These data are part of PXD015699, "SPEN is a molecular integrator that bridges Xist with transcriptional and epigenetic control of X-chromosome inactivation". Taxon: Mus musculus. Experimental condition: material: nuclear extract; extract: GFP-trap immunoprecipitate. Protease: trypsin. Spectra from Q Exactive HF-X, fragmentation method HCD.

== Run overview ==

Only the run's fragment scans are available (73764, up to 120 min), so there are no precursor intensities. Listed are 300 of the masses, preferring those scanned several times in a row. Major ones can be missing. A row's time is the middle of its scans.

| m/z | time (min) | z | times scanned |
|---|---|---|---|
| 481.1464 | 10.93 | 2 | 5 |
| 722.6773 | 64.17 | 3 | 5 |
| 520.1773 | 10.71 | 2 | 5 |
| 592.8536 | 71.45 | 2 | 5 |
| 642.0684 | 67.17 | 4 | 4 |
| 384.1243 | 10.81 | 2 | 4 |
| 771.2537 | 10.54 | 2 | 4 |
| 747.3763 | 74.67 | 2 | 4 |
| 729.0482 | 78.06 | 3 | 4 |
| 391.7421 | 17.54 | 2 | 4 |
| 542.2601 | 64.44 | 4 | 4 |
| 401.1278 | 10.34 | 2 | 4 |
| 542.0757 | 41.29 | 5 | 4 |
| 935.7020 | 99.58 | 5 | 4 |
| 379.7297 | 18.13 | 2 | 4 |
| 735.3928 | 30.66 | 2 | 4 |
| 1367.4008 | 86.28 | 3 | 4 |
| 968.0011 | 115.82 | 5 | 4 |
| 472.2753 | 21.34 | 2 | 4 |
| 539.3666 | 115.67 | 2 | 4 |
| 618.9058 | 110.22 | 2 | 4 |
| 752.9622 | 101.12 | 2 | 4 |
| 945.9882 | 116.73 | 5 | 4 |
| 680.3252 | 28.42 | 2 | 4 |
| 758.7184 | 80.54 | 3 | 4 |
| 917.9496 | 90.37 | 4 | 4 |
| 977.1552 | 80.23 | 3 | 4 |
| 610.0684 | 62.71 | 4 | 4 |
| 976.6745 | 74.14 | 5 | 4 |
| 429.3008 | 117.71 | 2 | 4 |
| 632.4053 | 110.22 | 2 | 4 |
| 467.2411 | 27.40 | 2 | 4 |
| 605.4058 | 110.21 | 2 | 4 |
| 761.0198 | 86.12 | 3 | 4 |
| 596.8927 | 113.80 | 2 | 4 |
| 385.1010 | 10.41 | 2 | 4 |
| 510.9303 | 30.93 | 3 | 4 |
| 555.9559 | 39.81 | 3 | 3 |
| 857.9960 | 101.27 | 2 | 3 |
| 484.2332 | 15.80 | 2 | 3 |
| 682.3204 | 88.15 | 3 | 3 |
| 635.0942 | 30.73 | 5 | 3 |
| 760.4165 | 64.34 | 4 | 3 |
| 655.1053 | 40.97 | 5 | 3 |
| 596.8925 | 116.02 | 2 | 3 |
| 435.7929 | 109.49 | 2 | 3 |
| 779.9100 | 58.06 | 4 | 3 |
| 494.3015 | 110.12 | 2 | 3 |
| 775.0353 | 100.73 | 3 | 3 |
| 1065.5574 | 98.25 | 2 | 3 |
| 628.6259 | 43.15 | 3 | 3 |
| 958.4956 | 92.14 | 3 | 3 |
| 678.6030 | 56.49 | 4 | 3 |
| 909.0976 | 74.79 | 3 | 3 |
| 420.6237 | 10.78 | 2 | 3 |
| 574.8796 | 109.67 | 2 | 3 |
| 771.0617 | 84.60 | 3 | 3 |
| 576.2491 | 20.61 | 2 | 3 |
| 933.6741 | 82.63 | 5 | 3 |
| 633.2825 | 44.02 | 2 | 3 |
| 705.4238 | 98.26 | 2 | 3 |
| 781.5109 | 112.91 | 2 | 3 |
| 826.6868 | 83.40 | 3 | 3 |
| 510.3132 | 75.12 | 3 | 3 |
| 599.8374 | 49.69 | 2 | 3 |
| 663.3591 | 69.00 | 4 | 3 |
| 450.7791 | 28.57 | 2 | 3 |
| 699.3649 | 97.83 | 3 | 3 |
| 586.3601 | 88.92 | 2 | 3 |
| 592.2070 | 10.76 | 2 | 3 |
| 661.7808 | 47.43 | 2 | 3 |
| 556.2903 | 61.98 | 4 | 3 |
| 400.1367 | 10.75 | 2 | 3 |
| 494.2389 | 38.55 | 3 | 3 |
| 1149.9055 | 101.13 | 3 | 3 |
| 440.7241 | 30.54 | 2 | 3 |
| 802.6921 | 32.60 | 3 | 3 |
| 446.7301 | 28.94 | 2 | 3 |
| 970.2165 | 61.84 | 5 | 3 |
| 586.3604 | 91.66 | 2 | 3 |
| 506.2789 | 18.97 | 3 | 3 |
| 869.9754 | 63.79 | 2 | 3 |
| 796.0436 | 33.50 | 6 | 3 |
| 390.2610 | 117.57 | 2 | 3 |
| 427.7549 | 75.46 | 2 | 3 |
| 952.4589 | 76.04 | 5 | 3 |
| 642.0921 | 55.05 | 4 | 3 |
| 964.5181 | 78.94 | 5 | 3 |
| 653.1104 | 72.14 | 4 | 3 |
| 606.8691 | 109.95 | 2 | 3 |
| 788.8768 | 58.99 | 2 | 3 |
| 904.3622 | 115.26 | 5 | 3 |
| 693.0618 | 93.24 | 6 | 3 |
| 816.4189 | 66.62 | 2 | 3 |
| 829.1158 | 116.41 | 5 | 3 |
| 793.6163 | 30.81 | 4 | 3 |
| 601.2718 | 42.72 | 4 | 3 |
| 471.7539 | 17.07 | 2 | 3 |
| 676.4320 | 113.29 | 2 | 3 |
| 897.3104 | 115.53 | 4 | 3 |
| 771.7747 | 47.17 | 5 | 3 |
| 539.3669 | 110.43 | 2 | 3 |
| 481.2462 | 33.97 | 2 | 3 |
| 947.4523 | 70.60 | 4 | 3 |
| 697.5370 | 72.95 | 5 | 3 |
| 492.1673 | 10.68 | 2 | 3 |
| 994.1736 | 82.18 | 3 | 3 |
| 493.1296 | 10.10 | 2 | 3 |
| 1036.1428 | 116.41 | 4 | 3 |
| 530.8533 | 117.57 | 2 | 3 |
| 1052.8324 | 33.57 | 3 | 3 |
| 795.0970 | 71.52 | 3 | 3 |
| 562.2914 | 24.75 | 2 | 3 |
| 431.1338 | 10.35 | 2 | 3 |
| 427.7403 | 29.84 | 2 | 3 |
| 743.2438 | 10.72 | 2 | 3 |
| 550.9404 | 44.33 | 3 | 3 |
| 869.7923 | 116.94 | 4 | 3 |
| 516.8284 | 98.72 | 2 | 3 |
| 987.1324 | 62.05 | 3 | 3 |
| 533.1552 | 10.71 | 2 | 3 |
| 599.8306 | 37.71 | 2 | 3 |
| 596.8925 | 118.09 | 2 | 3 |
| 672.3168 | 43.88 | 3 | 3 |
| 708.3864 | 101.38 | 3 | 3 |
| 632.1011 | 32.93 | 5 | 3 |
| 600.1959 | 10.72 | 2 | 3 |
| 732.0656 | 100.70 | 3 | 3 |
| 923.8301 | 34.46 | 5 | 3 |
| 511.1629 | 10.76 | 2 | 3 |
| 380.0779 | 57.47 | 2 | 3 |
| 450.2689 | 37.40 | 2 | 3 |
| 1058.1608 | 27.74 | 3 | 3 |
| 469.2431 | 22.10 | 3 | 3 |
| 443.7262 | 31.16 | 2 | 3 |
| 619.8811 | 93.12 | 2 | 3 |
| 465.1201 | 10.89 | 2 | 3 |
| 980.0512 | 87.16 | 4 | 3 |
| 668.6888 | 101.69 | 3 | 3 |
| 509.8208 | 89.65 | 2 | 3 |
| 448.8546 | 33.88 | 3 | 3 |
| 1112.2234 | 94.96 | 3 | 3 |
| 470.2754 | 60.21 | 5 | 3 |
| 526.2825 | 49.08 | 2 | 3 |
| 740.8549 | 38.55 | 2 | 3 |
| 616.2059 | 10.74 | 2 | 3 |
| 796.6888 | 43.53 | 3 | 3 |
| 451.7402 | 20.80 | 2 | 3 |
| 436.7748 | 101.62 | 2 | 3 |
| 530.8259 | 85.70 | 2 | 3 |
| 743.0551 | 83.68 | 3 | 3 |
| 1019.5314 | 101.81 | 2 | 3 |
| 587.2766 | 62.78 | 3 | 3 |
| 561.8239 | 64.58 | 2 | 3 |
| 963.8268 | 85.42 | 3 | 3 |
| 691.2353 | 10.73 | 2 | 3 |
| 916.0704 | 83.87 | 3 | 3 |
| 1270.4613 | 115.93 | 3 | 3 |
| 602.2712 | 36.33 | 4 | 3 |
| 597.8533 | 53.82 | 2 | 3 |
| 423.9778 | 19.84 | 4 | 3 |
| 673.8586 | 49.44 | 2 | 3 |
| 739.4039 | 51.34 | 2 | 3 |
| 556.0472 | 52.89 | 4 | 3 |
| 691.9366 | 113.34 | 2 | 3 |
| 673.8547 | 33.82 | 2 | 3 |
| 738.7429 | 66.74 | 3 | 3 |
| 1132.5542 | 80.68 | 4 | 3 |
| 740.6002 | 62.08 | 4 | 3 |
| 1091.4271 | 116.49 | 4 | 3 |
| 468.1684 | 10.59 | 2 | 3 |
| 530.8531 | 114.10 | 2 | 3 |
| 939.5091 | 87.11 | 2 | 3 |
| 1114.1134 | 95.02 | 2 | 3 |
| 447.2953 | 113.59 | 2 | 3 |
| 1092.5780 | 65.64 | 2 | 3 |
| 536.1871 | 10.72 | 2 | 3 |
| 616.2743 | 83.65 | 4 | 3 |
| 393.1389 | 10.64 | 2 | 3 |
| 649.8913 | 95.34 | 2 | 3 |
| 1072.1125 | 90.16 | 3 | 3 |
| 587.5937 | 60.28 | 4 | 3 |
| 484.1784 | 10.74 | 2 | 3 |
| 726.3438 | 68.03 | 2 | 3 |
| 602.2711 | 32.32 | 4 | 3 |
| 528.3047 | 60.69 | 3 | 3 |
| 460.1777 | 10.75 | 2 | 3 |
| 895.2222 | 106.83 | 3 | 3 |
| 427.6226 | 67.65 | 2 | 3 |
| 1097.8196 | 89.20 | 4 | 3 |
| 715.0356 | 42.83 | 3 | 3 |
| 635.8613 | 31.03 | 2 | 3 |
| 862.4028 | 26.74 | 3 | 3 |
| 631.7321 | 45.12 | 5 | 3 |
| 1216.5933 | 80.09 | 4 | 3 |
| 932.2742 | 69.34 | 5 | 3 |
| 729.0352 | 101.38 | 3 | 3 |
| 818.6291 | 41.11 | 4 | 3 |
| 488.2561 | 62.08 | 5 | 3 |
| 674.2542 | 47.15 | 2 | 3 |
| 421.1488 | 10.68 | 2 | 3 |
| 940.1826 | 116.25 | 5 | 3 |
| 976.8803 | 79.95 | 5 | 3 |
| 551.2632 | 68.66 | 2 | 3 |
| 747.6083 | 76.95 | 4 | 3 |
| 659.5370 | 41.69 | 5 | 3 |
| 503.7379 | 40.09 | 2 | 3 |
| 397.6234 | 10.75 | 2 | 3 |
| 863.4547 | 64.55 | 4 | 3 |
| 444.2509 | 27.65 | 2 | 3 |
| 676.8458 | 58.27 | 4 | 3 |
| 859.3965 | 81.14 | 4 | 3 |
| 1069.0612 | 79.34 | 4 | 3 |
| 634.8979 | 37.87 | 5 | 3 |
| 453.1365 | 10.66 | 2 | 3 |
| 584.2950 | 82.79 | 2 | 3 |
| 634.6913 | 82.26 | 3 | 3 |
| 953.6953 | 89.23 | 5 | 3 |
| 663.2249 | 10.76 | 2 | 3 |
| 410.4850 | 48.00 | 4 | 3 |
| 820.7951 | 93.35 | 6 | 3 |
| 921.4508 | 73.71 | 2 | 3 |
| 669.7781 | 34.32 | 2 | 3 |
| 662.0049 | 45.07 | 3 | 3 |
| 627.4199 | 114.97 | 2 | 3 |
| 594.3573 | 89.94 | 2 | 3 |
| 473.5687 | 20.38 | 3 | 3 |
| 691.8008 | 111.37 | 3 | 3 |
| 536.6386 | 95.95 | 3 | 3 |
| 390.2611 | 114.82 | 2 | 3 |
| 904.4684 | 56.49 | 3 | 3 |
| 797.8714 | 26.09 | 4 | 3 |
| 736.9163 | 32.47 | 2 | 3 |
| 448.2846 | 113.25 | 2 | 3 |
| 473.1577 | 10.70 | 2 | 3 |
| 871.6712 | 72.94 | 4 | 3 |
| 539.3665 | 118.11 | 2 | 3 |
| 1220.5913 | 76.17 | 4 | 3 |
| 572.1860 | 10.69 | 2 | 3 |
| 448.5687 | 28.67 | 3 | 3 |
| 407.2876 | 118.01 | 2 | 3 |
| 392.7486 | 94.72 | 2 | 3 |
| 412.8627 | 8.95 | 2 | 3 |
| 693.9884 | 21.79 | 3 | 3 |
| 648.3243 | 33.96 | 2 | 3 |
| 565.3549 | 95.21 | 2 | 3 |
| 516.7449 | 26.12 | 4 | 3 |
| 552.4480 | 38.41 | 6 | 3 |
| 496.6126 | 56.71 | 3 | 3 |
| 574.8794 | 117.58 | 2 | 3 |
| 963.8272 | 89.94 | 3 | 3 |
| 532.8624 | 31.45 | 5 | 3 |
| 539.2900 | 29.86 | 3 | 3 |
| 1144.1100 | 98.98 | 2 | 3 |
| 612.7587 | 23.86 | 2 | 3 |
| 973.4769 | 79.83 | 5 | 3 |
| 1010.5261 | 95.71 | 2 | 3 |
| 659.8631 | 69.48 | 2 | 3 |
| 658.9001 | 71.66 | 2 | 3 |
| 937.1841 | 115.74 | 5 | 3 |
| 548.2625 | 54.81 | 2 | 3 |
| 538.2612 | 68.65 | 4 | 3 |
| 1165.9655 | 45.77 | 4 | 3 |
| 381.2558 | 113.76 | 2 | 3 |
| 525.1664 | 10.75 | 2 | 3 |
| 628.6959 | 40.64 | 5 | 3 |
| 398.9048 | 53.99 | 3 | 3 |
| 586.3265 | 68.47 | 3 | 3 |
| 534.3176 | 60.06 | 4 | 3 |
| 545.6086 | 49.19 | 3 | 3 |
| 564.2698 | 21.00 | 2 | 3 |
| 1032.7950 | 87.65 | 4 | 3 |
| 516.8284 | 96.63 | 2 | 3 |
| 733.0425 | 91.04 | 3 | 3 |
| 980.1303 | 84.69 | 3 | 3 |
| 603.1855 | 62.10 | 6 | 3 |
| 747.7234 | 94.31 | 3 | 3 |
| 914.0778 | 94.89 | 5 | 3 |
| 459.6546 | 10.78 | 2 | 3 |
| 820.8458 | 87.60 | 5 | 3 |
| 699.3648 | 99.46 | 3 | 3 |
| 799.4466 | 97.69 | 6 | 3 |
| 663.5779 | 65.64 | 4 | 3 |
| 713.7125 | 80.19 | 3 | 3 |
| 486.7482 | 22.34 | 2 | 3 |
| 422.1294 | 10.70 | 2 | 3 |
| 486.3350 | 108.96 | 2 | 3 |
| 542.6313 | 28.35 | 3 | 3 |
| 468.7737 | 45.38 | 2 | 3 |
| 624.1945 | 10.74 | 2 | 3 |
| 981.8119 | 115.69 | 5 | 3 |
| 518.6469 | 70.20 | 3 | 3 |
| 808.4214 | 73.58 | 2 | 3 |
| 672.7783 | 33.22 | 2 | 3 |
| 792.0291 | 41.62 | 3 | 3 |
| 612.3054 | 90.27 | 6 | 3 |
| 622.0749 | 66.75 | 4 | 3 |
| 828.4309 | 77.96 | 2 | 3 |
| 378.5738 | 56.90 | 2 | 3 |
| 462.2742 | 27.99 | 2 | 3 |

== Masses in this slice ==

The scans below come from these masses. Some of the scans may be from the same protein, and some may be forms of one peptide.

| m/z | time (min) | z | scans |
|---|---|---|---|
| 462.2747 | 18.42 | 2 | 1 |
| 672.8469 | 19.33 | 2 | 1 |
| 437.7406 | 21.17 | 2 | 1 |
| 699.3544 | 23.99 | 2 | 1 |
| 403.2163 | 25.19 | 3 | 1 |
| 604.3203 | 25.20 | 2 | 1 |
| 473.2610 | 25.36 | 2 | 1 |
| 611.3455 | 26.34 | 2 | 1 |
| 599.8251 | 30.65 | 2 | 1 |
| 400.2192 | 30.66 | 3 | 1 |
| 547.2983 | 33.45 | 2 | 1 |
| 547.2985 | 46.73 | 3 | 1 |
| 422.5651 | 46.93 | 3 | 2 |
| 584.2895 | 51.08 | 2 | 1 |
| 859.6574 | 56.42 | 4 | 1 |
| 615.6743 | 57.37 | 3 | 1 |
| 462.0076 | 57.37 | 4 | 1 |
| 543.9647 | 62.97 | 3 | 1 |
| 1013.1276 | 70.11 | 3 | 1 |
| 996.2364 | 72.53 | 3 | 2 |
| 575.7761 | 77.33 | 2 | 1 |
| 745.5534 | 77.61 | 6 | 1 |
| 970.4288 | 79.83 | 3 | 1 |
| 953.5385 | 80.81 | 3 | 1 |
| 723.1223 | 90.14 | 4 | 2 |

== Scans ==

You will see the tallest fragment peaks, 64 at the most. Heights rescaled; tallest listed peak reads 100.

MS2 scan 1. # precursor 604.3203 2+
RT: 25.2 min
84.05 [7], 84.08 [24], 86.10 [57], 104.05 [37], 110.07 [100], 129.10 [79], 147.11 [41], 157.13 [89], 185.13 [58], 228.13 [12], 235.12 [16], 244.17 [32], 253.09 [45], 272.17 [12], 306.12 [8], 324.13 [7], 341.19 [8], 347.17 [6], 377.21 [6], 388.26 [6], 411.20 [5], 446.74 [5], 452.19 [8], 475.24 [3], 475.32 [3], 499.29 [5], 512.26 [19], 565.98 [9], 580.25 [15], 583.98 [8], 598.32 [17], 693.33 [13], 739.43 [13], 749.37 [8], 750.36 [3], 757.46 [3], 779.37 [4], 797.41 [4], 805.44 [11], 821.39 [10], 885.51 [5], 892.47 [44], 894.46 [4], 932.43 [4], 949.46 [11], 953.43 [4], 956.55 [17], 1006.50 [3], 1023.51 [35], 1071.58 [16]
Leading candidate: ALMSENSSLKK (98%)
From: Uveal autoantigen with coiled-coil domains and ankyrin repeats (Uaca, Q8CGB3)
Assigned peaks: y(1) 147.11 | y(4) 475.32 | y(7) 805.44 | y(8) 892.47 | y(8)^2 446.74 | y(9) 1023.51 | y(9)^2 512.26 | b(2) 185.13 | y(1)-18 129.10 | y(9)-17 1006.50 | a(2) 157.13 | immonium E-18 84.05 | immonium K-17 84.08 | immonium L/I 86.10 | immonium M 104.05

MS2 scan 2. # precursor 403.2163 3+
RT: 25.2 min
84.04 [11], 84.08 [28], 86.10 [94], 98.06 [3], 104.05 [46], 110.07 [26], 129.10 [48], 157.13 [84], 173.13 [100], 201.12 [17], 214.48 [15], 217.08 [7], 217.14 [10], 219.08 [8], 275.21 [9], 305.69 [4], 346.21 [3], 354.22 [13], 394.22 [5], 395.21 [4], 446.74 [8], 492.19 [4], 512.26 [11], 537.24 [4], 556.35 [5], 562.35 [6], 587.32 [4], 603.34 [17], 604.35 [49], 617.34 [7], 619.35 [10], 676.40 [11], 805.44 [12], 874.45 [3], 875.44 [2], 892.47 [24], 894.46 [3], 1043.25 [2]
The same neutral mass as scan 1, at another charge and at about the same time. Recurring here: that scan's y(7), y(8), y(8)^2 and y(9)^2.
Leading candidate: ALMSENSSLKK (99%)
From: Uveal autoantigen with coiled-coil domains and ankyrin repeats (Uaca, Q8CGB3)
Assigned peaks: y(2) 275.21 | y(5) 562.35 | y(6) 676.40 | y(7) 805.44 | y(8) 892.47 | y(8)^2 446.74 | y(9)^2 512.26 | y(1)-18 129.10 | y(7)-18^2 394.22 | y(8)-17 875.44 | a(2) 157.13 | int(SL-28) 173.13 | int(SL) 201.12 | int(SE) 217.08 | int(MS) 219.08 | immonium E-18 84.04 | immonium K-17 84.08 | immonium L/I 86.10 | immonium M 104.05

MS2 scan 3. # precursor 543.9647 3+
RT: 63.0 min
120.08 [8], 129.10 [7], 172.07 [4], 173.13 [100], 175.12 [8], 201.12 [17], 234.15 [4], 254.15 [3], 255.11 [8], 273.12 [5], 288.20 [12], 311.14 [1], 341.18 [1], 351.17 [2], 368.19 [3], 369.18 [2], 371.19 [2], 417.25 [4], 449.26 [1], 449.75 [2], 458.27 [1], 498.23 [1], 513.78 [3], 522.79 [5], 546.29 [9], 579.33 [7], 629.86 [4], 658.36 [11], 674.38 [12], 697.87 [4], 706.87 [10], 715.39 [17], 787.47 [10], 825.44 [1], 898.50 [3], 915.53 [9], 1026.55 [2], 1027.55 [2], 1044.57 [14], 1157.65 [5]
Leading candidate: SLNGTIEQLKEELR (99%)
From: Uveal autoantigen with coiled-coil domains and ankyrin repeats (Uaca, Q8CGB3)
Assigned peaks: y(1) 175.12 | y(2) 288.20 | y(3) 417.25 | y(4) 546.29 | y(5) 674.38 | y(6) 787.47 | y(7) 915.53 | y(7)^2 458.27 | y(8) 1044.57 | y(8)^2 522.79 | y(9) 1157.65 | y(9)^2 579.33 | y(10)^2 629.86 | y(11)^2 658.36 | y(12)^2 715.39 | b(2) 201.12 | y(7)-17 898.50 | y(7)-18^2 449.26 | y(7)-17^2 449.75 | y(8)-18 1026.55 | y(8)-17 1027.55 | y(8)-18^2 513.78 | y(12)-17^2 706.87 | a(2) 173.13 | int(NG) 172.07 | int(NGT-18) 255.11 | int(NGT) 273.12 | int(IEQ) 371.19

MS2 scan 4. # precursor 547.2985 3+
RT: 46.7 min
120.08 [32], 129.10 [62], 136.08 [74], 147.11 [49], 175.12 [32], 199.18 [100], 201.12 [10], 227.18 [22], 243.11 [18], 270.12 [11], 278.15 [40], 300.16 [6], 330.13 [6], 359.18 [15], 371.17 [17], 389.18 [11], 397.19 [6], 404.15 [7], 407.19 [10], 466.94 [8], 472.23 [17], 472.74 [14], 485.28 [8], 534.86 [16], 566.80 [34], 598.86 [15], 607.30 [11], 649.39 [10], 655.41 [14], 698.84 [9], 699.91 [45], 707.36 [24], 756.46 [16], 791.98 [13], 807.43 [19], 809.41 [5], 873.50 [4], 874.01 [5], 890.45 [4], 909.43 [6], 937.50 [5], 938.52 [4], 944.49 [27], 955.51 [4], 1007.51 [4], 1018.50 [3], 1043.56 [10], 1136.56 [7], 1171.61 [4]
Leading candidate: LLNQQVHSLTVEMK (99%)
From: Uveal autoantigen with coiled-coil domains and ankyrin repeats (Uaca, Q8CGB3)
Assigned peaks: y(1) 147.11 | y(2) 278.15 | y(3) 407.19 | y(5) 607.30 | y(7) 807.43 | y(8) 944.49 | y(8)^2 472.74 | y(9) 1043.56 | y(10) 1171.61 | y(12)^2 707.36 | b(2) 227.18 | y(1)-18 129.10 | y(3)-18 389.18 | y(12)-17^2 698.84 | a(2) 199.18 | int(NQQ) 371.17

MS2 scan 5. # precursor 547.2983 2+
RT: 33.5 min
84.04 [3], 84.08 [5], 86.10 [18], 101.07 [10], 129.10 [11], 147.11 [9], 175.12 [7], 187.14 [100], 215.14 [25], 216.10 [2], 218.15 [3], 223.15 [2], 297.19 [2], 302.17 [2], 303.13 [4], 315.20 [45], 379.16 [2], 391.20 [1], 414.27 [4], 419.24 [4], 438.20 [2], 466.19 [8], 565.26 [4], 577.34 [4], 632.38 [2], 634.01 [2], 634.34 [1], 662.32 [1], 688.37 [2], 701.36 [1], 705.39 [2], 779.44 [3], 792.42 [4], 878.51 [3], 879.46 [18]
Leading candidate: TLSSQYVPAK (99%)
From: Uveal autoantigen with coiled-coil domains and ankyrin repeats (Uaca, Q8CGB3)
Assigned peaks: y(1) 147.11 | y(2) 218.15 | y(3) 315.20 | y(4) 414.27 | y(5) 577.34 | y(6) 705.39 | y(7) 792.42 | y(8) 879.46 | b(2) 215.14 | b(3) 302.17 | y(1)-18 129.10 | y(3)-18 297.19 | y(6)-17 688.37 | b(6)-18 662.32 | a(2) 187.14 | int(SQ) 216.10 | int(SSQ) 303.13 | int(SQY) 379.16 | int(QYV) 391.20 | int(SSQY) 466.19 | immonium Q-17 84.04 | immonium K-17 84.08 | immonium L/I 86.10 | immonium Q 101.07

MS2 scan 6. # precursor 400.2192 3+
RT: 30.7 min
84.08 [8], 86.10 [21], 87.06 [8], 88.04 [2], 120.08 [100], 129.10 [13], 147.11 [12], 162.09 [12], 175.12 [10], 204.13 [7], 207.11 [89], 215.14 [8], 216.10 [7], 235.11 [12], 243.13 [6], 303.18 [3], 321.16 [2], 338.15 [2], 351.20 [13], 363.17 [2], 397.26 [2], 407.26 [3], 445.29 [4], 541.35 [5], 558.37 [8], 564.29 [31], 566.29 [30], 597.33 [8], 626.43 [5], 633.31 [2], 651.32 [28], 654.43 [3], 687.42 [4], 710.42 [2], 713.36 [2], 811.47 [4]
Leading candidate: NSSVTLAEHLK (90%)
From: Uveal autoantigen with coiled-coil domains and ankyrin repeats (Uaca, Q8CGB3)
Assigned peaks: y(1) 147.11 | y(3) 397.26 | y(5) 597.33 | y(6) 710.42 | y(7) 811.47 | y(1)-18 129.10 | a(1) 87.06 | immonium K-17 84.08 | immonium L/I 86.10

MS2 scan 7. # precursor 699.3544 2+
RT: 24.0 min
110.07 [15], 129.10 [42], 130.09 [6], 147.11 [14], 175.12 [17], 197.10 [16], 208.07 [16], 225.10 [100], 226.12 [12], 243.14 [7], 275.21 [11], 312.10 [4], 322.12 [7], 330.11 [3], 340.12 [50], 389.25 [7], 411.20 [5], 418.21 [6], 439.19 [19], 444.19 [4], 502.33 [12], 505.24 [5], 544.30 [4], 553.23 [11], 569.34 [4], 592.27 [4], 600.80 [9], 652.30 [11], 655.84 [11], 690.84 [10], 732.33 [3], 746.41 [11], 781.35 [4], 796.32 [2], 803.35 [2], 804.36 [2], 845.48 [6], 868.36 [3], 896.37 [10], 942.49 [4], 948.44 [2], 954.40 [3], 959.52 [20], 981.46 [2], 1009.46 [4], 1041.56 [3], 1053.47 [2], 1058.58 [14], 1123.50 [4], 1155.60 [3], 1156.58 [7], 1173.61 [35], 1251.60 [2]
Leading candidate: SHDVNVEDLNKK (99%)
From: Uveal autoantigen with coiled-coil domains and ankyrin repeats (Uaca, Q8CGB3)
Assigned peaks: y(1) 147.11 | y(2) 275.21 | y(3) 389.25 | y(4) 502.33 | y(6) 746.41 | y(7) 845.48 | y(8) 959.52 | y(9) 1058.58 | y(10) 1173.61 | y(11)^2 655.84 | b(2) 225.10 | b(3) 340.12 | b(4) 439.19 | b(5) 553.23 | b(6) 652.30 | b(7) 781.35 | b(8) 896.37 | b(9) 1009.46 | b(10) 1123.50 | b(11) 1251.60 | y(1)-18 129.10 | y(1)-17 130.09 | y(8)-17 942.49 | y(9)-17 1041.56 | y(10)-18 1155.60 | y(10)-17 1156.58 | b(3)-18 322.12 | a(2) 197.10 | a(9) 981.46 | p-17^2 690.84 | int(NK) 243.14 | immonium H 110.07

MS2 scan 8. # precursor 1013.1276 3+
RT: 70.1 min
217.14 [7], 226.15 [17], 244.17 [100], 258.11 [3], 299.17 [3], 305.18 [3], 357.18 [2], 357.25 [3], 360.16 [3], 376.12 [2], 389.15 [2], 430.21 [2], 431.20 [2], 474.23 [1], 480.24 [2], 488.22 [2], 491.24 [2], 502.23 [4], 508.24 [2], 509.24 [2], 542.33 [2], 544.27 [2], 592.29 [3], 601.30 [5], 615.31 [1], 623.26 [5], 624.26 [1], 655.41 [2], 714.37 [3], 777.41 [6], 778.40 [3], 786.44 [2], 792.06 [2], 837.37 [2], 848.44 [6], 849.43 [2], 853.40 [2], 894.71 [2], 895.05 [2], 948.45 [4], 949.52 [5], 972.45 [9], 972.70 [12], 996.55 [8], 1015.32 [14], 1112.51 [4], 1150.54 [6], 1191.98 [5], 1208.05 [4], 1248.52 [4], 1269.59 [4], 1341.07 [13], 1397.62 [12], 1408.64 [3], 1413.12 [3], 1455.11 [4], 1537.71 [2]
Leading candidate: KSYEDCTSGIM(ox)ED(-h2o)SAIKCEYMLNAIPK (5%); or KSYEDCTSGIM(ox)E(-h2o)DSAIKCEYMLNAIPK (5%); or KSYEDCTSGIM(ox)EDSAIKCE(-h2o)YMLNAIPK (5%); or KSYEDCTSGIM(ox)EDS(-h2o)AIKCEYMLNAIPK (5%)
From: Steroid hormone receptor ERR2 (Esrrb, Q61539), if the peptide is right
Assigned peaks, taking the likeliest candidate: y(2) 244.17 | y(3) 357.25 | y(5) 542.33 | y(6) 655.41 | y(7) 786.44 | y(8) 949.52 | y(22)^2 1208.05 | y(26)^2 1455.11 | b(4) 508.24 | b(5) 623.26 | b(21)^2 1191.98 | b(22)^2 1248.52 | b(24)^2 1341.07 | b(25)^2 1397.62 | y(2)-18 226.15 | a(4) 480.24 | int(LNA) 299.17 | int(MLNA) 430.21 | int(IKCE) 474.23

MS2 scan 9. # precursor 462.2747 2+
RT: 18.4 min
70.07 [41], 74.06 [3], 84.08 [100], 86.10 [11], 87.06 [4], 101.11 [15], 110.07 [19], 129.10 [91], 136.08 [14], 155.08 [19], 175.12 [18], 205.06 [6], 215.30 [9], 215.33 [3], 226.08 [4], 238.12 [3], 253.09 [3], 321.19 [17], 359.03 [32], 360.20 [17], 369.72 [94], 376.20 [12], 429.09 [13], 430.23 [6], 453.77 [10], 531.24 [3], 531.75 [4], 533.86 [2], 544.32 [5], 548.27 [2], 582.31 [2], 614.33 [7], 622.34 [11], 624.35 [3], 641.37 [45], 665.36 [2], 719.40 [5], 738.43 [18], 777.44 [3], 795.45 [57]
Leading candidate: KGPPLQQR (99%)
From: Uveal autoantigen with coiled-coil domains and ankyrin repeats (Uaca, Q8CGB3)
Assigned peaks: y(1) 175.12 | y(4) 544.32 | y(5) 641.37 | y(5)^2 321.19 | y(6) 738.43 | y(6)^2 369.72 | y(7) 795.45 | y(5)-17 624.35 | a(1) 101.11 | int(GP) 155.08 | immonium P 70.07 | immonium K-17 84.08 | immonium L/I 86.10

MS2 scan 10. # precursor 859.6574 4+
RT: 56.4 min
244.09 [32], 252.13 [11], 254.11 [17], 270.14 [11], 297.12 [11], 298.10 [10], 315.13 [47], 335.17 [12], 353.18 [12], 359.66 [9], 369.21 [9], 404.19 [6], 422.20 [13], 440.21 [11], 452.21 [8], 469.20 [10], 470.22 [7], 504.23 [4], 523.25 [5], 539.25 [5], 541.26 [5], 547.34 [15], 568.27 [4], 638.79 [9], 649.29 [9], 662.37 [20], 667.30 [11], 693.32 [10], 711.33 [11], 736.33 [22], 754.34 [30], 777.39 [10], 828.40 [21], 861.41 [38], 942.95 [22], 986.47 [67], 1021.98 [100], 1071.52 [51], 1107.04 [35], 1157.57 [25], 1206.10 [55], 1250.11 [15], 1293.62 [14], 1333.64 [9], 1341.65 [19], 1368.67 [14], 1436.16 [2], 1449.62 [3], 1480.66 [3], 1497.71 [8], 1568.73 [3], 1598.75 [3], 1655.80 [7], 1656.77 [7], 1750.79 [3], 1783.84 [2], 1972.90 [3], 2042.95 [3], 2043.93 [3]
Leading candidate: QDAPGPTSPSSPTAVASTQSAEWNKYDDRLMK (99%)
From: Uveal autoantigen with coiled-coil domains and ankyrin repeats (Uaca, Q8CGB3)
Assigned peaks: y(4) 547.34 | y(5) 662.37 | y(6) 777.39 | y(10) 1368.67 | y(11) 1497.71 | y(13) 1655.80 | y(13)^2 828.40 | y(14) 1783.84 | y(15)^2 942.95 | y(16)^2 986.47 | y(17) 2042.95 | y(17)^2 1021.98 | y(18)^2 1071.52 | y(19)^2 1107.04 | y(20)^2 1157.57 | y(21)^2 1206.10 | y(24)^2 1341.65 | b(2) 244.09 | b(3) 315.13 | b(5) 469.20 | b(7) 667.30 | b(8) 754.34 | b(3)-18 297.12 | b(3)-17 298.10 | b(7)-18 649.29 | b(8)-18 736.33 | b(28)-18^2 1436.16 | int(PGP) 252.13 | int(PTA) 270.14 | int(PGPT) 353.18 | int(PTAV) 369.21

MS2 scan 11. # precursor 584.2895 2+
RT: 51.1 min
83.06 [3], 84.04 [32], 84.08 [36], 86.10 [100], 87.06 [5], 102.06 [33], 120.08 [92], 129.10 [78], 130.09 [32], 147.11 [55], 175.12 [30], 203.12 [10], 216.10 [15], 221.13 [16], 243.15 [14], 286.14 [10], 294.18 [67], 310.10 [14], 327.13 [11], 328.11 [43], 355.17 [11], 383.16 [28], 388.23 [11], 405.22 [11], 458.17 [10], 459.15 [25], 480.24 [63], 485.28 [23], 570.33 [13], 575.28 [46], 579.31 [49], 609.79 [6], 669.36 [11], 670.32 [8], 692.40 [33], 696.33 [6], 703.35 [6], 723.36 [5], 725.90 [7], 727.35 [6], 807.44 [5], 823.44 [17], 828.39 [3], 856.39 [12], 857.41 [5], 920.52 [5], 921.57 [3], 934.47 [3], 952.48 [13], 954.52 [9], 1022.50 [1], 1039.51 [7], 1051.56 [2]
Leading candidate: QSEMLVGEFK (99%)
From: Uveal autoantigen with coiled-coil domains and ankyrin repeats (Uaca, Q8CGB3)
Assigned peaks: y(1) 147.11 | y(2) 294.18 | y(4) 480.24 | y(5) 579.31 | y(6) 692.40 | y(7) 823.44 | y(8) 952.48 | y(9) 1039.51 | b(2) 216.10 | y(1)-18 129.10 | y(1)-17 130.09 | y(3)-18 405.22 | y(8)-18 934.47 | b(3)-18 327.13 | b(3)-17 328.11 | b(4)-18 458.17 | b(4)-17 459.15 | b(6)-18 670.32 | b(7)-18 727.35 | b(8)-18 856.39 | p-18^2 575.28 | int(VGE) 286.14 | immonium E-18 84.04 | immonium K-17 84.08 | immonium L/I 86.10 | immonium E 102.06 | immonium F 120.08

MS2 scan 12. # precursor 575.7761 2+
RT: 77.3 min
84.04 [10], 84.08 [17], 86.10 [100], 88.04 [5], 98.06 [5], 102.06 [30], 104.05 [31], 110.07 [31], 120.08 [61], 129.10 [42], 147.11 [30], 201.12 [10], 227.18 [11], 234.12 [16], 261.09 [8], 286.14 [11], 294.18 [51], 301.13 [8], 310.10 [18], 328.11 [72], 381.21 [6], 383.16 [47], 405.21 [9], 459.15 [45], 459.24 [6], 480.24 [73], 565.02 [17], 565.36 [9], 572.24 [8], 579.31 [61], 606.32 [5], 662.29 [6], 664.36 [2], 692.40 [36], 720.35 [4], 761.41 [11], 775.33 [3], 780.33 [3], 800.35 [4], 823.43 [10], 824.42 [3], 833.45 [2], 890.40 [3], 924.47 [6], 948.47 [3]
Against scan 11, the neutral mass is about 17.03 Da lighter. Shared peaks include scan 11's y(1), y(2), y(4), y(5), y(6) and y(7).
Leading candidate: (pyro)-QSEMLVGEFK (99%)
From: Uveal autoantigen with coiled-coil domains and ankyrin repeats (Uaca, Q8CGB3)
Assigned peaks: y(1) 147.11 | y(2) 294.18 | y(4) 480.24 | y(5) 579.31 | y(6) 692.40 | y(7) 823.43 | b(3) 328.11 | b(4) 459.15 | b(5) 572.24 | y(1)-18 129.10 | y(3)-18 405.21 | b(3)-18 310.10 | a(1) 84.04 | int(EM) 261.09 | int(VGE) 286.14 | immonium K-17 84.08 | immonium L/I 86.10 | immonium E 102.06 | immonium M 104.05 | immonium F 120.08

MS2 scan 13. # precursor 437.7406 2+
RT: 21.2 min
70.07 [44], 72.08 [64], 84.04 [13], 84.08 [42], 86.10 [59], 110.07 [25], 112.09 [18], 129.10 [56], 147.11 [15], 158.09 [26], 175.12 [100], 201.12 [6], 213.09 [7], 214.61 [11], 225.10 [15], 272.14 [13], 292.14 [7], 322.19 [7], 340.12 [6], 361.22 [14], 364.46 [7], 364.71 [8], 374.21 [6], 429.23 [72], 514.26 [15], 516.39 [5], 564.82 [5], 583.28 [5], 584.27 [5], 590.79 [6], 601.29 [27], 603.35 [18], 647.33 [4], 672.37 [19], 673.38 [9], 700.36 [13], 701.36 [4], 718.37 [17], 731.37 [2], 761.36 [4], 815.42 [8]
Leading candidate: RDLESVR (98%)
From: Uveal autoantigen with coiled-coil domains and ankyrin repeats (Uaca, Q8CGB3)
Assigned peaks: y(1) 175.12 | y(3) 361.22 | y(5) 603.35 | y(6) 718.37 | b(2) 272.14 | b(4) 514.26 | b(5) 601.29 | b(6) 700.36 | y(1)-17 158.09 | b(5)-18 583.28 | b(5)-17 584.27 | b(5)-18^2 292.14 | a(6) 672.37 | p-17^2 429.23 | immonium V 72.08 | immonium E-18 84.04 | immonium L/I 86.10 | immonium R-17 112.09

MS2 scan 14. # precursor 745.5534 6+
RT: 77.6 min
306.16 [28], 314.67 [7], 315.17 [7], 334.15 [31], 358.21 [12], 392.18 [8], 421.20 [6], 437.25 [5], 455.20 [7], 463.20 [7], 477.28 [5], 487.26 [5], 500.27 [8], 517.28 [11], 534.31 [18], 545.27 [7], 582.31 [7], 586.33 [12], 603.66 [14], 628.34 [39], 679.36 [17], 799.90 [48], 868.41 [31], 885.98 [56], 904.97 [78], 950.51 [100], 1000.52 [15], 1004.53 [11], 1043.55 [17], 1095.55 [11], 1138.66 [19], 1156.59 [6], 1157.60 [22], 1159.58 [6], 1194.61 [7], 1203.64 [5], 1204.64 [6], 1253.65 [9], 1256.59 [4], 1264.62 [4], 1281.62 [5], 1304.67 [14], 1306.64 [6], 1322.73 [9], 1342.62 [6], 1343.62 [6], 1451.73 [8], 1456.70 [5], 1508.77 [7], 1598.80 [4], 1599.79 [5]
Leading candidate: GYPHWPARIDDIADGAVKPPPNKYPIFFFGTHETAFLGPK selected as M+1 (55%)
From: Hepatoma-derived growth factor-related protein 2 (Hdgfl2, Q3UMU9), if the peptide is right
Assigned peaks: y(9)^2 500.27 | y(11) 1157.60 | y(12) 1304.67 | y(13) 1451.73 | y(14) 1598.80 | y(14)^2 799.90 | y(16)^2 904.97 | y(16)^3 603.66 | y(21)^2 1204.64 | b(4) 455.20 | b(16)^2 868.41 | b(27)^2 1508.77 | y(7)-18^2 358.21 | int(PHW) 421.20 | int(PPNK) 437.25 | int(PPPNK) 534.31

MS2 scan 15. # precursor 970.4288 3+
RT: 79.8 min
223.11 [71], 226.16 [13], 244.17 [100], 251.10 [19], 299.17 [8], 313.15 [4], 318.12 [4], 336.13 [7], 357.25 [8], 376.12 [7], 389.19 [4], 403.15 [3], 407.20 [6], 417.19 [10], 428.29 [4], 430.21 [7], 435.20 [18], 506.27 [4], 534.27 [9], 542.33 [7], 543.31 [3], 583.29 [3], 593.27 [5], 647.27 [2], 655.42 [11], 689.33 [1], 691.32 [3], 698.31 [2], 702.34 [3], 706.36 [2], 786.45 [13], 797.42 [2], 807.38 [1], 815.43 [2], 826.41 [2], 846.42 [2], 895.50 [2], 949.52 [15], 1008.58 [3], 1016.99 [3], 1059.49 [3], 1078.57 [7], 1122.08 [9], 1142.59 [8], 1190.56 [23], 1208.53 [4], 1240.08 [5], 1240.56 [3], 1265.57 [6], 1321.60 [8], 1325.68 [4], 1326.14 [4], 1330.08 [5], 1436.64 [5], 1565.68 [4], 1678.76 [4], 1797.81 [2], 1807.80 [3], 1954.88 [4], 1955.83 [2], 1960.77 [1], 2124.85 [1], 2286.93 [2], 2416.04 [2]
Leading candidate: SYED(-h2o)CTSGIM(ox)EDSAIKCEYMLNAIPK (5%); or SYEDCTS(-h2o)GIM(ox)EDSAIKCEYMLNAIPK (5%); or SYEDCTSGIM(ox)E(-h2o)DSAIKCEYMLNAIPK (5%); or SYEDCTSGIM(ox)ED(-h2o)SAIKCEYMLNAIPK (5%)
From: Steroid hormone receptor ERR2 (Esrrb, Q61539), if the peptide is right
Assigned peaks, taking the likeliest candidate: y(2) 244.17 | y(3) 357.25 | y(4) 428.29 | y(5) 542.33 | y(6) 655.42 | y(7) 786.45 | y(8) 949.52 | y(9) 1078.57 | y(23)^2 1265.57 | y(24)^2 1330.08 | b(2) 251.10 | b(18) 1960.77 | y(2)-18 226.16 | y(17)-17 1954.88 | y(24)-17^2 1321.60 | a(2) 223.11 | int(LNA) 299.17 | int(EDSA) 403.15 | int(MLNA) 430.21

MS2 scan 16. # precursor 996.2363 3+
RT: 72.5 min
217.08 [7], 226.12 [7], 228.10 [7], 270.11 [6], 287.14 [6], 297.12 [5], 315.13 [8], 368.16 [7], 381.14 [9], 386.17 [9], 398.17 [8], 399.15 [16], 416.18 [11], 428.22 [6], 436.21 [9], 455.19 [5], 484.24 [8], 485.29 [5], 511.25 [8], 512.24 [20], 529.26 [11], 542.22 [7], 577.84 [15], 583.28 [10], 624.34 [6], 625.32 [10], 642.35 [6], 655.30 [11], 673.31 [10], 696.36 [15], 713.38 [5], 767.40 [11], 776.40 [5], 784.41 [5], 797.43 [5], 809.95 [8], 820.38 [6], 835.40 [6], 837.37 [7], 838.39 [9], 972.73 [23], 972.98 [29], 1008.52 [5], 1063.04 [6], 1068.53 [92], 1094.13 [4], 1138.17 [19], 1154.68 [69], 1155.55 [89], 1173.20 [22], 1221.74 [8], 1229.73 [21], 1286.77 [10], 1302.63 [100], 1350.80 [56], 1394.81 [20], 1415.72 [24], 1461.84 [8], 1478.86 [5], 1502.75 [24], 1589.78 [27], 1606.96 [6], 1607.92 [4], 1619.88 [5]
Leading candidate: QASEILAAQNLLQKQPVPLEQVEALKK (90%)
From: Uveal autoantigen with coiled-coil domains and ankyrin repeats (Uaca, Q8CGB3)
Assigned peaks: y(10) 1154.68 | y(10)^2 577.84 | y(12) 1350.80 | y(13) 1478.86 | y(14) 1606.96 | y(21)^2 1173.20 | y(22)^2 1229.73 | b(3) 287.14 | b(4) 416.18 | b(5) 529.26 | b(6) 642.35 | b(7) 713.38 | b(8) 784.41 | y(13)-17 1461.84 | b(3)-17 270.11 | b(4)-18 398.17 | b(4)-17 399.15 | b(5)-18 511.25 | b(5)-17 512.24 | b(6)-18 624.34 | b(6)-17 625.32 | b(7)-17 696.36 | b(8)-17 767.40 | b(10)-18 1008.52 | b(15)-17 1619.88 | b(15)-18^2 809.95 | int(QVEA) 428.22

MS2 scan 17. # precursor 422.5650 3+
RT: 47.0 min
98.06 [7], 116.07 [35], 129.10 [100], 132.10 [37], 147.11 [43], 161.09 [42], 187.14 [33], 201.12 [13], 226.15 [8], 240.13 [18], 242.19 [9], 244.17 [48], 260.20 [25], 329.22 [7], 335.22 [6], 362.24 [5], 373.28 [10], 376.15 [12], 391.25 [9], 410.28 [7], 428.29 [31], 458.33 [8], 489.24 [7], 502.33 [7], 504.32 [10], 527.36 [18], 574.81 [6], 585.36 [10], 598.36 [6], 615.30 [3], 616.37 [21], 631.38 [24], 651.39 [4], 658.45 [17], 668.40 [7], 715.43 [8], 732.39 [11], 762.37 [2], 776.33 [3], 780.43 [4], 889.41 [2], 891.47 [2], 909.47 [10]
Leading candidate: VEKEEFMILK (99%)
From: Steroid hormone receptor ERR2 (Esrrb, Q61539)
Assigned peaks: y(1) 147.11 | y(2) 260.20 | y(3) 373.28 | y(3)^2 187.14 | y(4) 504.32 | y(5) 651.39 | y(6) 780.43 | y(7) 909.47 | b(5) 615.30 | b(6) 762.37 | y(1)-18 129.10 | y(2)-18 242.19 | y(7)-18 891.47 | y(9)-18^2 574.81 | a(2) 201.12 | a(3) 329.22

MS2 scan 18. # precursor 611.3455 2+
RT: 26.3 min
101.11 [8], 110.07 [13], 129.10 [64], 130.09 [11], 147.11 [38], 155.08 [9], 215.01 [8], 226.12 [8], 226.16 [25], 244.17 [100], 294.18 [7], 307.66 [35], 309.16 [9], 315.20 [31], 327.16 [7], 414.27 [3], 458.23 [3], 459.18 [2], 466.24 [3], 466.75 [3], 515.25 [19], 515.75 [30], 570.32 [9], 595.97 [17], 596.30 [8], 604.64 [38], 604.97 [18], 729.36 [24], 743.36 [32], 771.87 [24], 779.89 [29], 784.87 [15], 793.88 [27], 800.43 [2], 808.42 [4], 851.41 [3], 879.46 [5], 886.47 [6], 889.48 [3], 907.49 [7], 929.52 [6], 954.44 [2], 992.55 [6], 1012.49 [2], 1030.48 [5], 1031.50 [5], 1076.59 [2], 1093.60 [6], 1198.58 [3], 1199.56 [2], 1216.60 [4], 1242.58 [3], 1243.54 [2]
Against scan 5, this peptide measures about 128.09 Da heavier. Shared peaks include that scan's y(1), y(3), y(4) and y(8).
Leading candidate: KTLSSQYVPAK (98%)
From: Uveal autoantigen with coiled-coil domains and ankyrin repeats (Uaca, Q8CGB3)
Assigned peaks: y(1) 147.11 | y(3) 315.20 | y(4) 414.27 | y(8) 879.46 | y(9) 992.55 | y(10) 1093.60 | b(7) 808.42 | b(8) 907.49 | y(1)-18 129.10 | y(1)-17 130.09 | b(8)-18 889.48 | a(1) 101.11

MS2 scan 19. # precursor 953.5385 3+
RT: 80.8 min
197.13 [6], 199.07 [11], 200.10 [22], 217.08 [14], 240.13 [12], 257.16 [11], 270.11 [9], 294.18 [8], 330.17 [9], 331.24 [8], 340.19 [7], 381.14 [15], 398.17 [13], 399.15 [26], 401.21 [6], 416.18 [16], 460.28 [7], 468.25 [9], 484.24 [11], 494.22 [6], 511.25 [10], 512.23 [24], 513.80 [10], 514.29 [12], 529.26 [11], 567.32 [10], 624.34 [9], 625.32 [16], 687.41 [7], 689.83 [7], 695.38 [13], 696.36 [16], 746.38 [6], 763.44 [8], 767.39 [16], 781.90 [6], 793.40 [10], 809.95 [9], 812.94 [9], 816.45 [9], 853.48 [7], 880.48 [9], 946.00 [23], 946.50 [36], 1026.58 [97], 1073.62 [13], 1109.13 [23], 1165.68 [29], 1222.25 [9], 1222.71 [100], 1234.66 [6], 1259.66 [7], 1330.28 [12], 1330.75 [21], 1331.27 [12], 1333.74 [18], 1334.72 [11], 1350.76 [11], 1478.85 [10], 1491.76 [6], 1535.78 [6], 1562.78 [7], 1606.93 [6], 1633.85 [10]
Compared with scan 16, this peptide measures about 128.09 Da lighter. The peaks in common include that scan's b(4) and b(5). Moved by the same mass, divided by the ion's charge: scan 16's y(10) to 1026.58 (y(9) here), y(10)^2 to 513.80 (y(9)^2 here), y(12) to 1222.71 (y(11) here), y(13) to 1350.76 (y(12) here), y(14) to 1478.85 (y(13) here).
Leading candidate: QASEILAAQNLLQKQPVPLEQVEALK (99%)
From: Uveal autoantigen with coiled-coil domains and ankyrin repeats (Uaca, Q8CGB3)
Assigned peaks: y(3) 331.24 | y(4) 460.28 | y(6) 687.41 | y(7) 816.45 | y(9) 1026.58 | y(9)^2 513.80 | y(11) 1222.71 | y(12) 1350.76 | y(13) 1478.85 | y(14) 1606.93 | y(19)^2 1073.62 | y(20)^2 1109.13 | y(21)^2 1165.68 | y(24)^2 1330.28 | b(2) 200.10 | b(4) 416.18 | b(5) 529.26 | y(12)-17 1333.74 | b(3)-17 270.11 | b(4)-18 398.17 | b(4)-17 399.15 | b(5)-18 511.25 | b(5)-17 512.23 | b(6)-18 624.34 | b(6)-17 625.32 | b(7)-18 695.38 | b(7)-17 696.36 | b(8)-17 767.39 | b(12)-18 1234.66 | b(15)-18^2 809.95 | int(PV) 197.13 | int(SE-18) 199.07 | int(SE) 217.08 | int(QK) 257.16 | int(PVP) 294.18 | int(SEI) 330.17 | int(PLE) 340.19 | int(ASEI) 401.21 | int(PLEQ) 468.25 | int(PLEQV) 567.32 | y(9)^2+i 514.29

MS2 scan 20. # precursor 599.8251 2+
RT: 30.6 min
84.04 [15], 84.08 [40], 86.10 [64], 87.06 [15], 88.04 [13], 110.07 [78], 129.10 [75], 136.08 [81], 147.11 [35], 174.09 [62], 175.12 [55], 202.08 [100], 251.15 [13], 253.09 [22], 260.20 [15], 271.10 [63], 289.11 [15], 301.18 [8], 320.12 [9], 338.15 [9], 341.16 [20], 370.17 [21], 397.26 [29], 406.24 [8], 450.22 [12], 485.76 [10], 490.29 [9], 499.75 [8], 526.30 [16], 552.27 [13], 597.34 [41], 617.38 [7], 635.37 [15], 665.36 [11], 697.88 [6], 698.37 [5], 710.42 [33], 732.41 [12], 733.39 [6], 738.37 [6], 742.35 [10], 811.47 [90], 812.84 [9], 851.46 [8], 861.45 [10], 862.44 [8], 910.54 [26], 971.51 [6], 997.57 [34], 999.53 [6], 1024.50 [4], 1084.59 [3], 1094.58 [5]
Same neutral mass as scan 6, at another charge and at about the same time. Recurring here: that scan's y(1), y(3), y(5), y(6) and y(7).
Leading candidate: NSSVTLAEHLK (99%)
From: Uveal autoantigen with coiled-coil domains and ankyrin repeats (Uaca, Q8CGB3)
Assigned peaks: y(1) 147.11 | y(2) 260.20 | y(3) 397.26 | y(4) 526.30 | y(5) 597.34 | y(6) 710.42 | y(7) 811.47 | y(7)^2 406.24 | y(8) 910.54 | y(9) 997.57 | y(10) 1084.59 | b(2) 202.08 | b(3) 289.11 | y(1)-18 129.10 | y(9)-18^2 490.29 | b(3)-18 271.10 | b(4)-18 370.17 | a(1) 87.06 | a(2) 174.09 | int(HL) 251.15 | int(AEH) 338.15 | immonium E-18 84.04 | immonium K-17 84.08 | immonium L/I 86.10 | immonium H 110.07

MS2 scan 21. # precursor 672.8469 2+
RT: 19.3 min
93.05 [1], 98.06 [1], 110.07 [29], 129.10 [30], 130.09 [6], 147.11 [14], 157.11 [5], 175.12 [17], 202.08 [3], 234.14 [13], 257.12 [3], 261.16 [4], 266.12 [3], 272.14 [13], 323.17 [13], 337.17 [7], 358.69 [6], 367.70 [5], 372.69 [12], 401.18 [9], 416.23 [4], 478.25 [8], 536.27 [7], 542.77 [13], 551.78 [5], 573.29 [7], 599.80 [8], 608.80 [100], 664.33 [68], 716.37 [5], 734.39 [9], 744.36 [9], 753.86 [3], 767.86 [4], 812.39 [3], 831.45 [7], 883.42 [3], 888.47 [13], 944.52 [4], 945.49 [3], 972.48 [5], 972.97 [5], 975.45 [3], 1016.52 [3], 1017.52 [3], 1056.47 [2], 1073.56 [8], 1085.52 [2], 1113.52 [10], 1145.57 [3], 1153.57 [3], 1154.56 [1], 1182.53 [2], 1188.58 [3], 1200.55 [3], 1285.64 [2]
Leading candidate: RDEGRLVEENK (99%)
From: Uveal autoantigen with coiled-coil domains and ankyrin repeats (Uaca, Q8CGB3)
Assigned peaks: y(1) 147.11 | y(2) 261.16 | y(8) 944.52 | y(9) 1073.56 | y(10) 1188.58 | b(2) 272.14 | b(3) 401.18 | b(8)^2 478.25 | b(9)^2 542.77 | b(10)^2 599.80 | y(1)-18 129.10 | y(1)-17 130.09 | p-17^2 664.33

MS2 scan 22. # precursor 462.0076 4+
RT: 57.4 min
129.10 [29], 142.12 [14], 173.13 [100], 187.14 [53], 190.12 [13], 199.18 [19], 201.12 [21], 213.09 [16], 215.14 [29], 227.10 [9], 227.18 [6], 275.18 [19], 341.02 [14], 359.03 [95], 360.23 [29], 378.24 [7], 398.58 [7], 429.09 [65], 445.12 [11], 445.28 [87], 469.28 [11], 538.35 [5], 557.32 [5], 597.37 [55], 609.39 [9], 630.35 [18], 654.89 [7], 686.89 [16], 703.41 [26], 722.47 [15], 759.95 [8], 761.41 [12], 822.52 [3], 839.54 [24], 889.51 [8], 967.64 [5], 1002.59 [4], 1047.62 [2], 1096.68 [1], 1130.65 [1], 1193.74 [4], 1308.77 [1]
Relative to scan 3, the neutral mass is about 215.13 Da heavier. Shared peaks include that scan's b(2). Shifted by that mass, divided by the ion's charge: that scan's y(4) to 761.41 (y(6) here), y(5) to 889.51 (y(7) here), y(6) to 1002.59 (y(8) here), y(7) to 1130.65 (y(9) here), y(8)^2 to 630.35 (y(10)^2 here).
Leading candidate: SLNGTIEQLKEELRSK (90%)
From: Uveal autoantigen with coiled-coil domains and ankyrin repeats (Uaca, Q8CGB3)
Assigned peaks: y(6) 761.41 | y(7) 889.51 | y(8) 1002.59 | y(9) 1130.65 | y(10)^2 630.35 | y(11)^2 686.89 | b(2) 201.12 | y(1)-18 129.10 | y(9)-17^2 557.32 | a(2) 173.13

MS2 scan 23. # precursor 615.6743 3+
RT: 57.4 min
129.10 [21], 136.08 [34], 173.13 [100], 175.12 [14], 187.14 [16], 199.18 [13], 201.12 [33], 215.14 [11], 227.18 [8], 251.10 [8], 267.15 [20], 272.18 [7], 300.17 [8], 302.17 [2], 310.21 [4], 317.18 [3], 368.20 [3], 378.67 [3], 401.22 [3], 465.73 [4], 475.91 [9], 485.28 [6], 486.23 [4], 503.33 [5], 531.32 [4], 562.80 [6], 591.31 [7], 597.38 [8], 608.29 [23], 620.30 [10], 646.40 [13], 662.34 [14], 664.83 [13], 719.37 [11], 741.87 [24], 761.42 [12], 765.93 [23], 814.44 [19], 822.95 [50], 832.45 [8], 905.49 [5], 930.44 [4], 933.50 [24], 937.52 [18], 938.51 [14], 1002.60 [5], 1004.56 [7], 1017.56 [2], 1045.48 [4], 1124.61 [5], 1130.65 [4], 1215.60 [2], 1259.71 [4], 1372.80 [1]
The same neutral mass as scan 22, in a different charge state and at about the same time. Recurring here: scan 22's b(2), y(6), y(8) and y(9).
Leading candidate: SLNGTIEQLKEELRSK (99%)
From: Uveal autoantigen with coiled-coil domains and ankyrin repeats (Uaca, Q8CGB3)
Assigned peaks: y(4) 503.33 | y(6) 761.42 | y(8) 1002.60 | y(9) 1130.65 | y(10) 1259.71 | y(11) 1372.80 | y(13)^2 765.93 | y(14)^2 822.95 | b(2) 201.12 | y(1)-18 129.10 | y(14)-17^2 814.44 | b(9)-18 938.51 | a(2) 173.13

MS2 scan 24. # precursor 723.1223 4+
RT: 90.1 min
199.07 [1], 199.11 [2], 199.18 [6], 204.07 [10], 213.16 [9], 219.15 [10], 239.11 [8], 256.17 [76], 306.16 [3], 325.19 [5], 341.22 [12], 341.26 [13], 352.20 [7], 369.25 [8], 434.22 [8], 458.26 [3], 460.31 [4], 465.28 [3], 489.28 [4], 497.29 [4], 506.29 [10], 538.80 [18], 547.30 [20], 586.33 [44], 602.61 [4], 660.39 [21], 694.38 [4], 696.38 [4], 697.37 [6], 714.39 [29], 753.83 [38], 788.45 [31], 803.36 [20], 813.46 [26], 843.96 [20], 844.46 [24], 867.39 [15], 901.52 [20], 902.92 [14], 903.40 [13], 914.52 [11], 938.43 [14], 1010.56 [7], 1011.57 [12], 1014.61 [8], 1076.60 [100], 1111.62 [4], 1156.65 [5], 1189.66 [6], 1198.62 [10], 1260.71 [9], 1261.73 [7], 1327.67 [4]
Leading candidate: THLLSAAQGHMDEDVQAALLQIIQMR (99%)
From: Uveal autoantigen with coiled-coil domains and ankyrin repeats (Uaca, Q8CGB3)
Assigned peaks: y(2) 306.16 | y(3) 434.22 | y(4) 547.30 | y(5) 660.39 | y(6) 788.45 | y(7) 901.52 | y(8) 1014.61 | b(2) 239.11 | b(3) 352.20 | b(4) 465.28 | b(7) 694.38 | b(14)^2 753.83 | b(15)^2 803.36 | b(16)^2 867.39 | b(17)^2 902.92 | b(18)^2 938.43 | int(AAL) 256.17 | int(AALL) 369.25

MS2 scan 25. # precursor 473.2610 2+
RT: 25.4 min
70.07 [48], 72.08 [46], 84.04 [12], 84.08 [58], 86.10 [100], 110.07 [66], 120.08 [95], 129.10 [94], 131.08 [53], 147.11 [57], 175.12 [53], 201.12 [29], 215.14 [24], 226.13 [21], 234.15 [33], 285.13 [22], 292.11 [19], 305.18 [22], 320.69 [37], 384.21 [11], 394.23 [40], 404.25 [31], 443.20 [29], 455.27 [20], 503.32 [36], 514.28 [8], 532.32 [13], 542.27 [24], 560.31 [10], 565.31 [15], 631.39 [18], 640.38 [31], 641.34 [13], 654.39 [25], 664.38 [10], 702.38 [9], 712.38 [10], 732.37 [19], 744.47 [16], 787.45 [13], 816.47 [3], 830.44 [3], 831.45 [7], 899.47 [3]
Leading candidate: SAFHVVASK (99%)
From: Uveal autoantigen with coiled-coil domains and ankyrin repeats (Uaca, Q8CGB3)
Assigned peaks: y(1) 147.11 | y(2) 234.15 | y(3) 305.18 | y(4) 404.25 | y(5) 503.32 | y(6) 640.38 | y(6)^2 320.69 | y(7) 787.45 | y(7)^2 394.23 | b(4) 443.20 | b(5) 542.27 | b(6) 641.34 | b(7) 712.38 | y(1)-18 129.10 | a(2) 131.08 | a(5) 514.28 | int(FH) 285.13 | immonium V 72.08 | immonium K-17 84.08 | immonium H 110.07 | immonium F 120.08

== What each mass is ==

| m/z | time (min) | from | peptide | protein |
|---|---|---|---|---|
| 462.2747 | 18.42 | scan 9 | KGPPLQQR | Uaca |
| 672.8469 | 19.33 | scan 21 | RDEGRLVEENK | Uaca |
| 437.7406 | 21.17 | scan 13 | RDLESVR | Uaca |
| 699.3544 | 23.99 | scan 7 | SHDVNVEDLNKK | Uaca |
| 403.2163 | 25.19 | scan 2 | ALMSENSSLKK | Uaca |
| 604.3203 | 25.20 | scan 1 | ALMSENSSLKK | Uaca |
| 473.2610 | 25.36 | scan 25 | SAFHVVASK | Uaca |
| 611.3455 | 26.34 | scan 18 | KTLSSQYVPAK | Uaca |
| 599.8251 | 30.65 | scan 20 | NSSVTLAEHLK | Uaca |
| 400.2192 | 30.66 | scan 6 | NSSVTLAEHLK | Uaca |
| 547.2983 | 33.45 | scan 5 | TLSSQYVPAK | Uaca |
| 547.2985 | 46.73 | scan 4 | LLNQQVHSLTVEMK | Uaca |
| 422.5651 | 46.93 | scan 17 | VEKEEFMILK | Esrrb |
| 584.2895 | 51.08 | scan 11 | QSEMLVGEFK | Uaca |
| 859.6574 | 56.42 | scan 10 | QDAPGPTSPSSPTAVASTQSAEWNKYDDRLMK | Uaca |
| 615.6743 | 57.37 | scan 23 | SLNGTIEQLKEELRSK | Uaca |
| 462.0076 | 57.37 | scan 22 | SLNGTIEQLKEELRSK | Uaca |
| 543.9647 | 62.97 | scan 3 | SLNGTIEQLKEELR | Uaca |
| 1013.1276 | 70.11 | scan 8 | KSYEDCTSGIM(ox)ED(-h2o)SAIKCEYMLNAIPK (only a guess) | Esrrb, if the peptide is right |
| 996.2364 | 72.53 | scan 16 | QASEILAAQNLLQKQPVPLEQVEALKK | Uaca |
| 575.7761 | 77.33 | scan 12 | (pyro)-QSEMLVGEFK | Uaca |
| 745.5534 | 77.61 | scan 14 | GYPHWPARIDDIADGAVKPPPNKYPIFFFGTHETAFLGPK selected as M+1 (uncertain) | Hdgfl2, if the peptide is right |
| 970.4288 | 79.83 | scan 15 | SYED(-h2o)CTSGIM(ox)EDSAIKCEYMLNAIPK (only a guess) | Esrrb, if the peptide is right |
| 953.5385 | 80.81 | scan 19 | QASEILAAQNLLQKQPVPLEQVEALK | Uaca |
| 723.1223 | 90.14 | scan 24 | THLLSAAQGHMDEDVQAALLQIIQMR | Uaca |

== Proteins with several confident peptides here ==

- Scans 1, 2, 3, 4, 5, 6, 7, 9, 10, 11, 12, 13, 16, 18, 19, 20, 21, 22, 23, 24 and 25: 17 peptides of Uveal autoantigen with coiled-coil domains and ankyrin repeats (Uaca, Q8CGB3). These scans cover residues 11-42, 72-80, 270-277, 574-594, 674-680, 730-743, 758-769, 845-865, 1098-1140, 1163-1173 and 1381-1406 of its 1411 residues.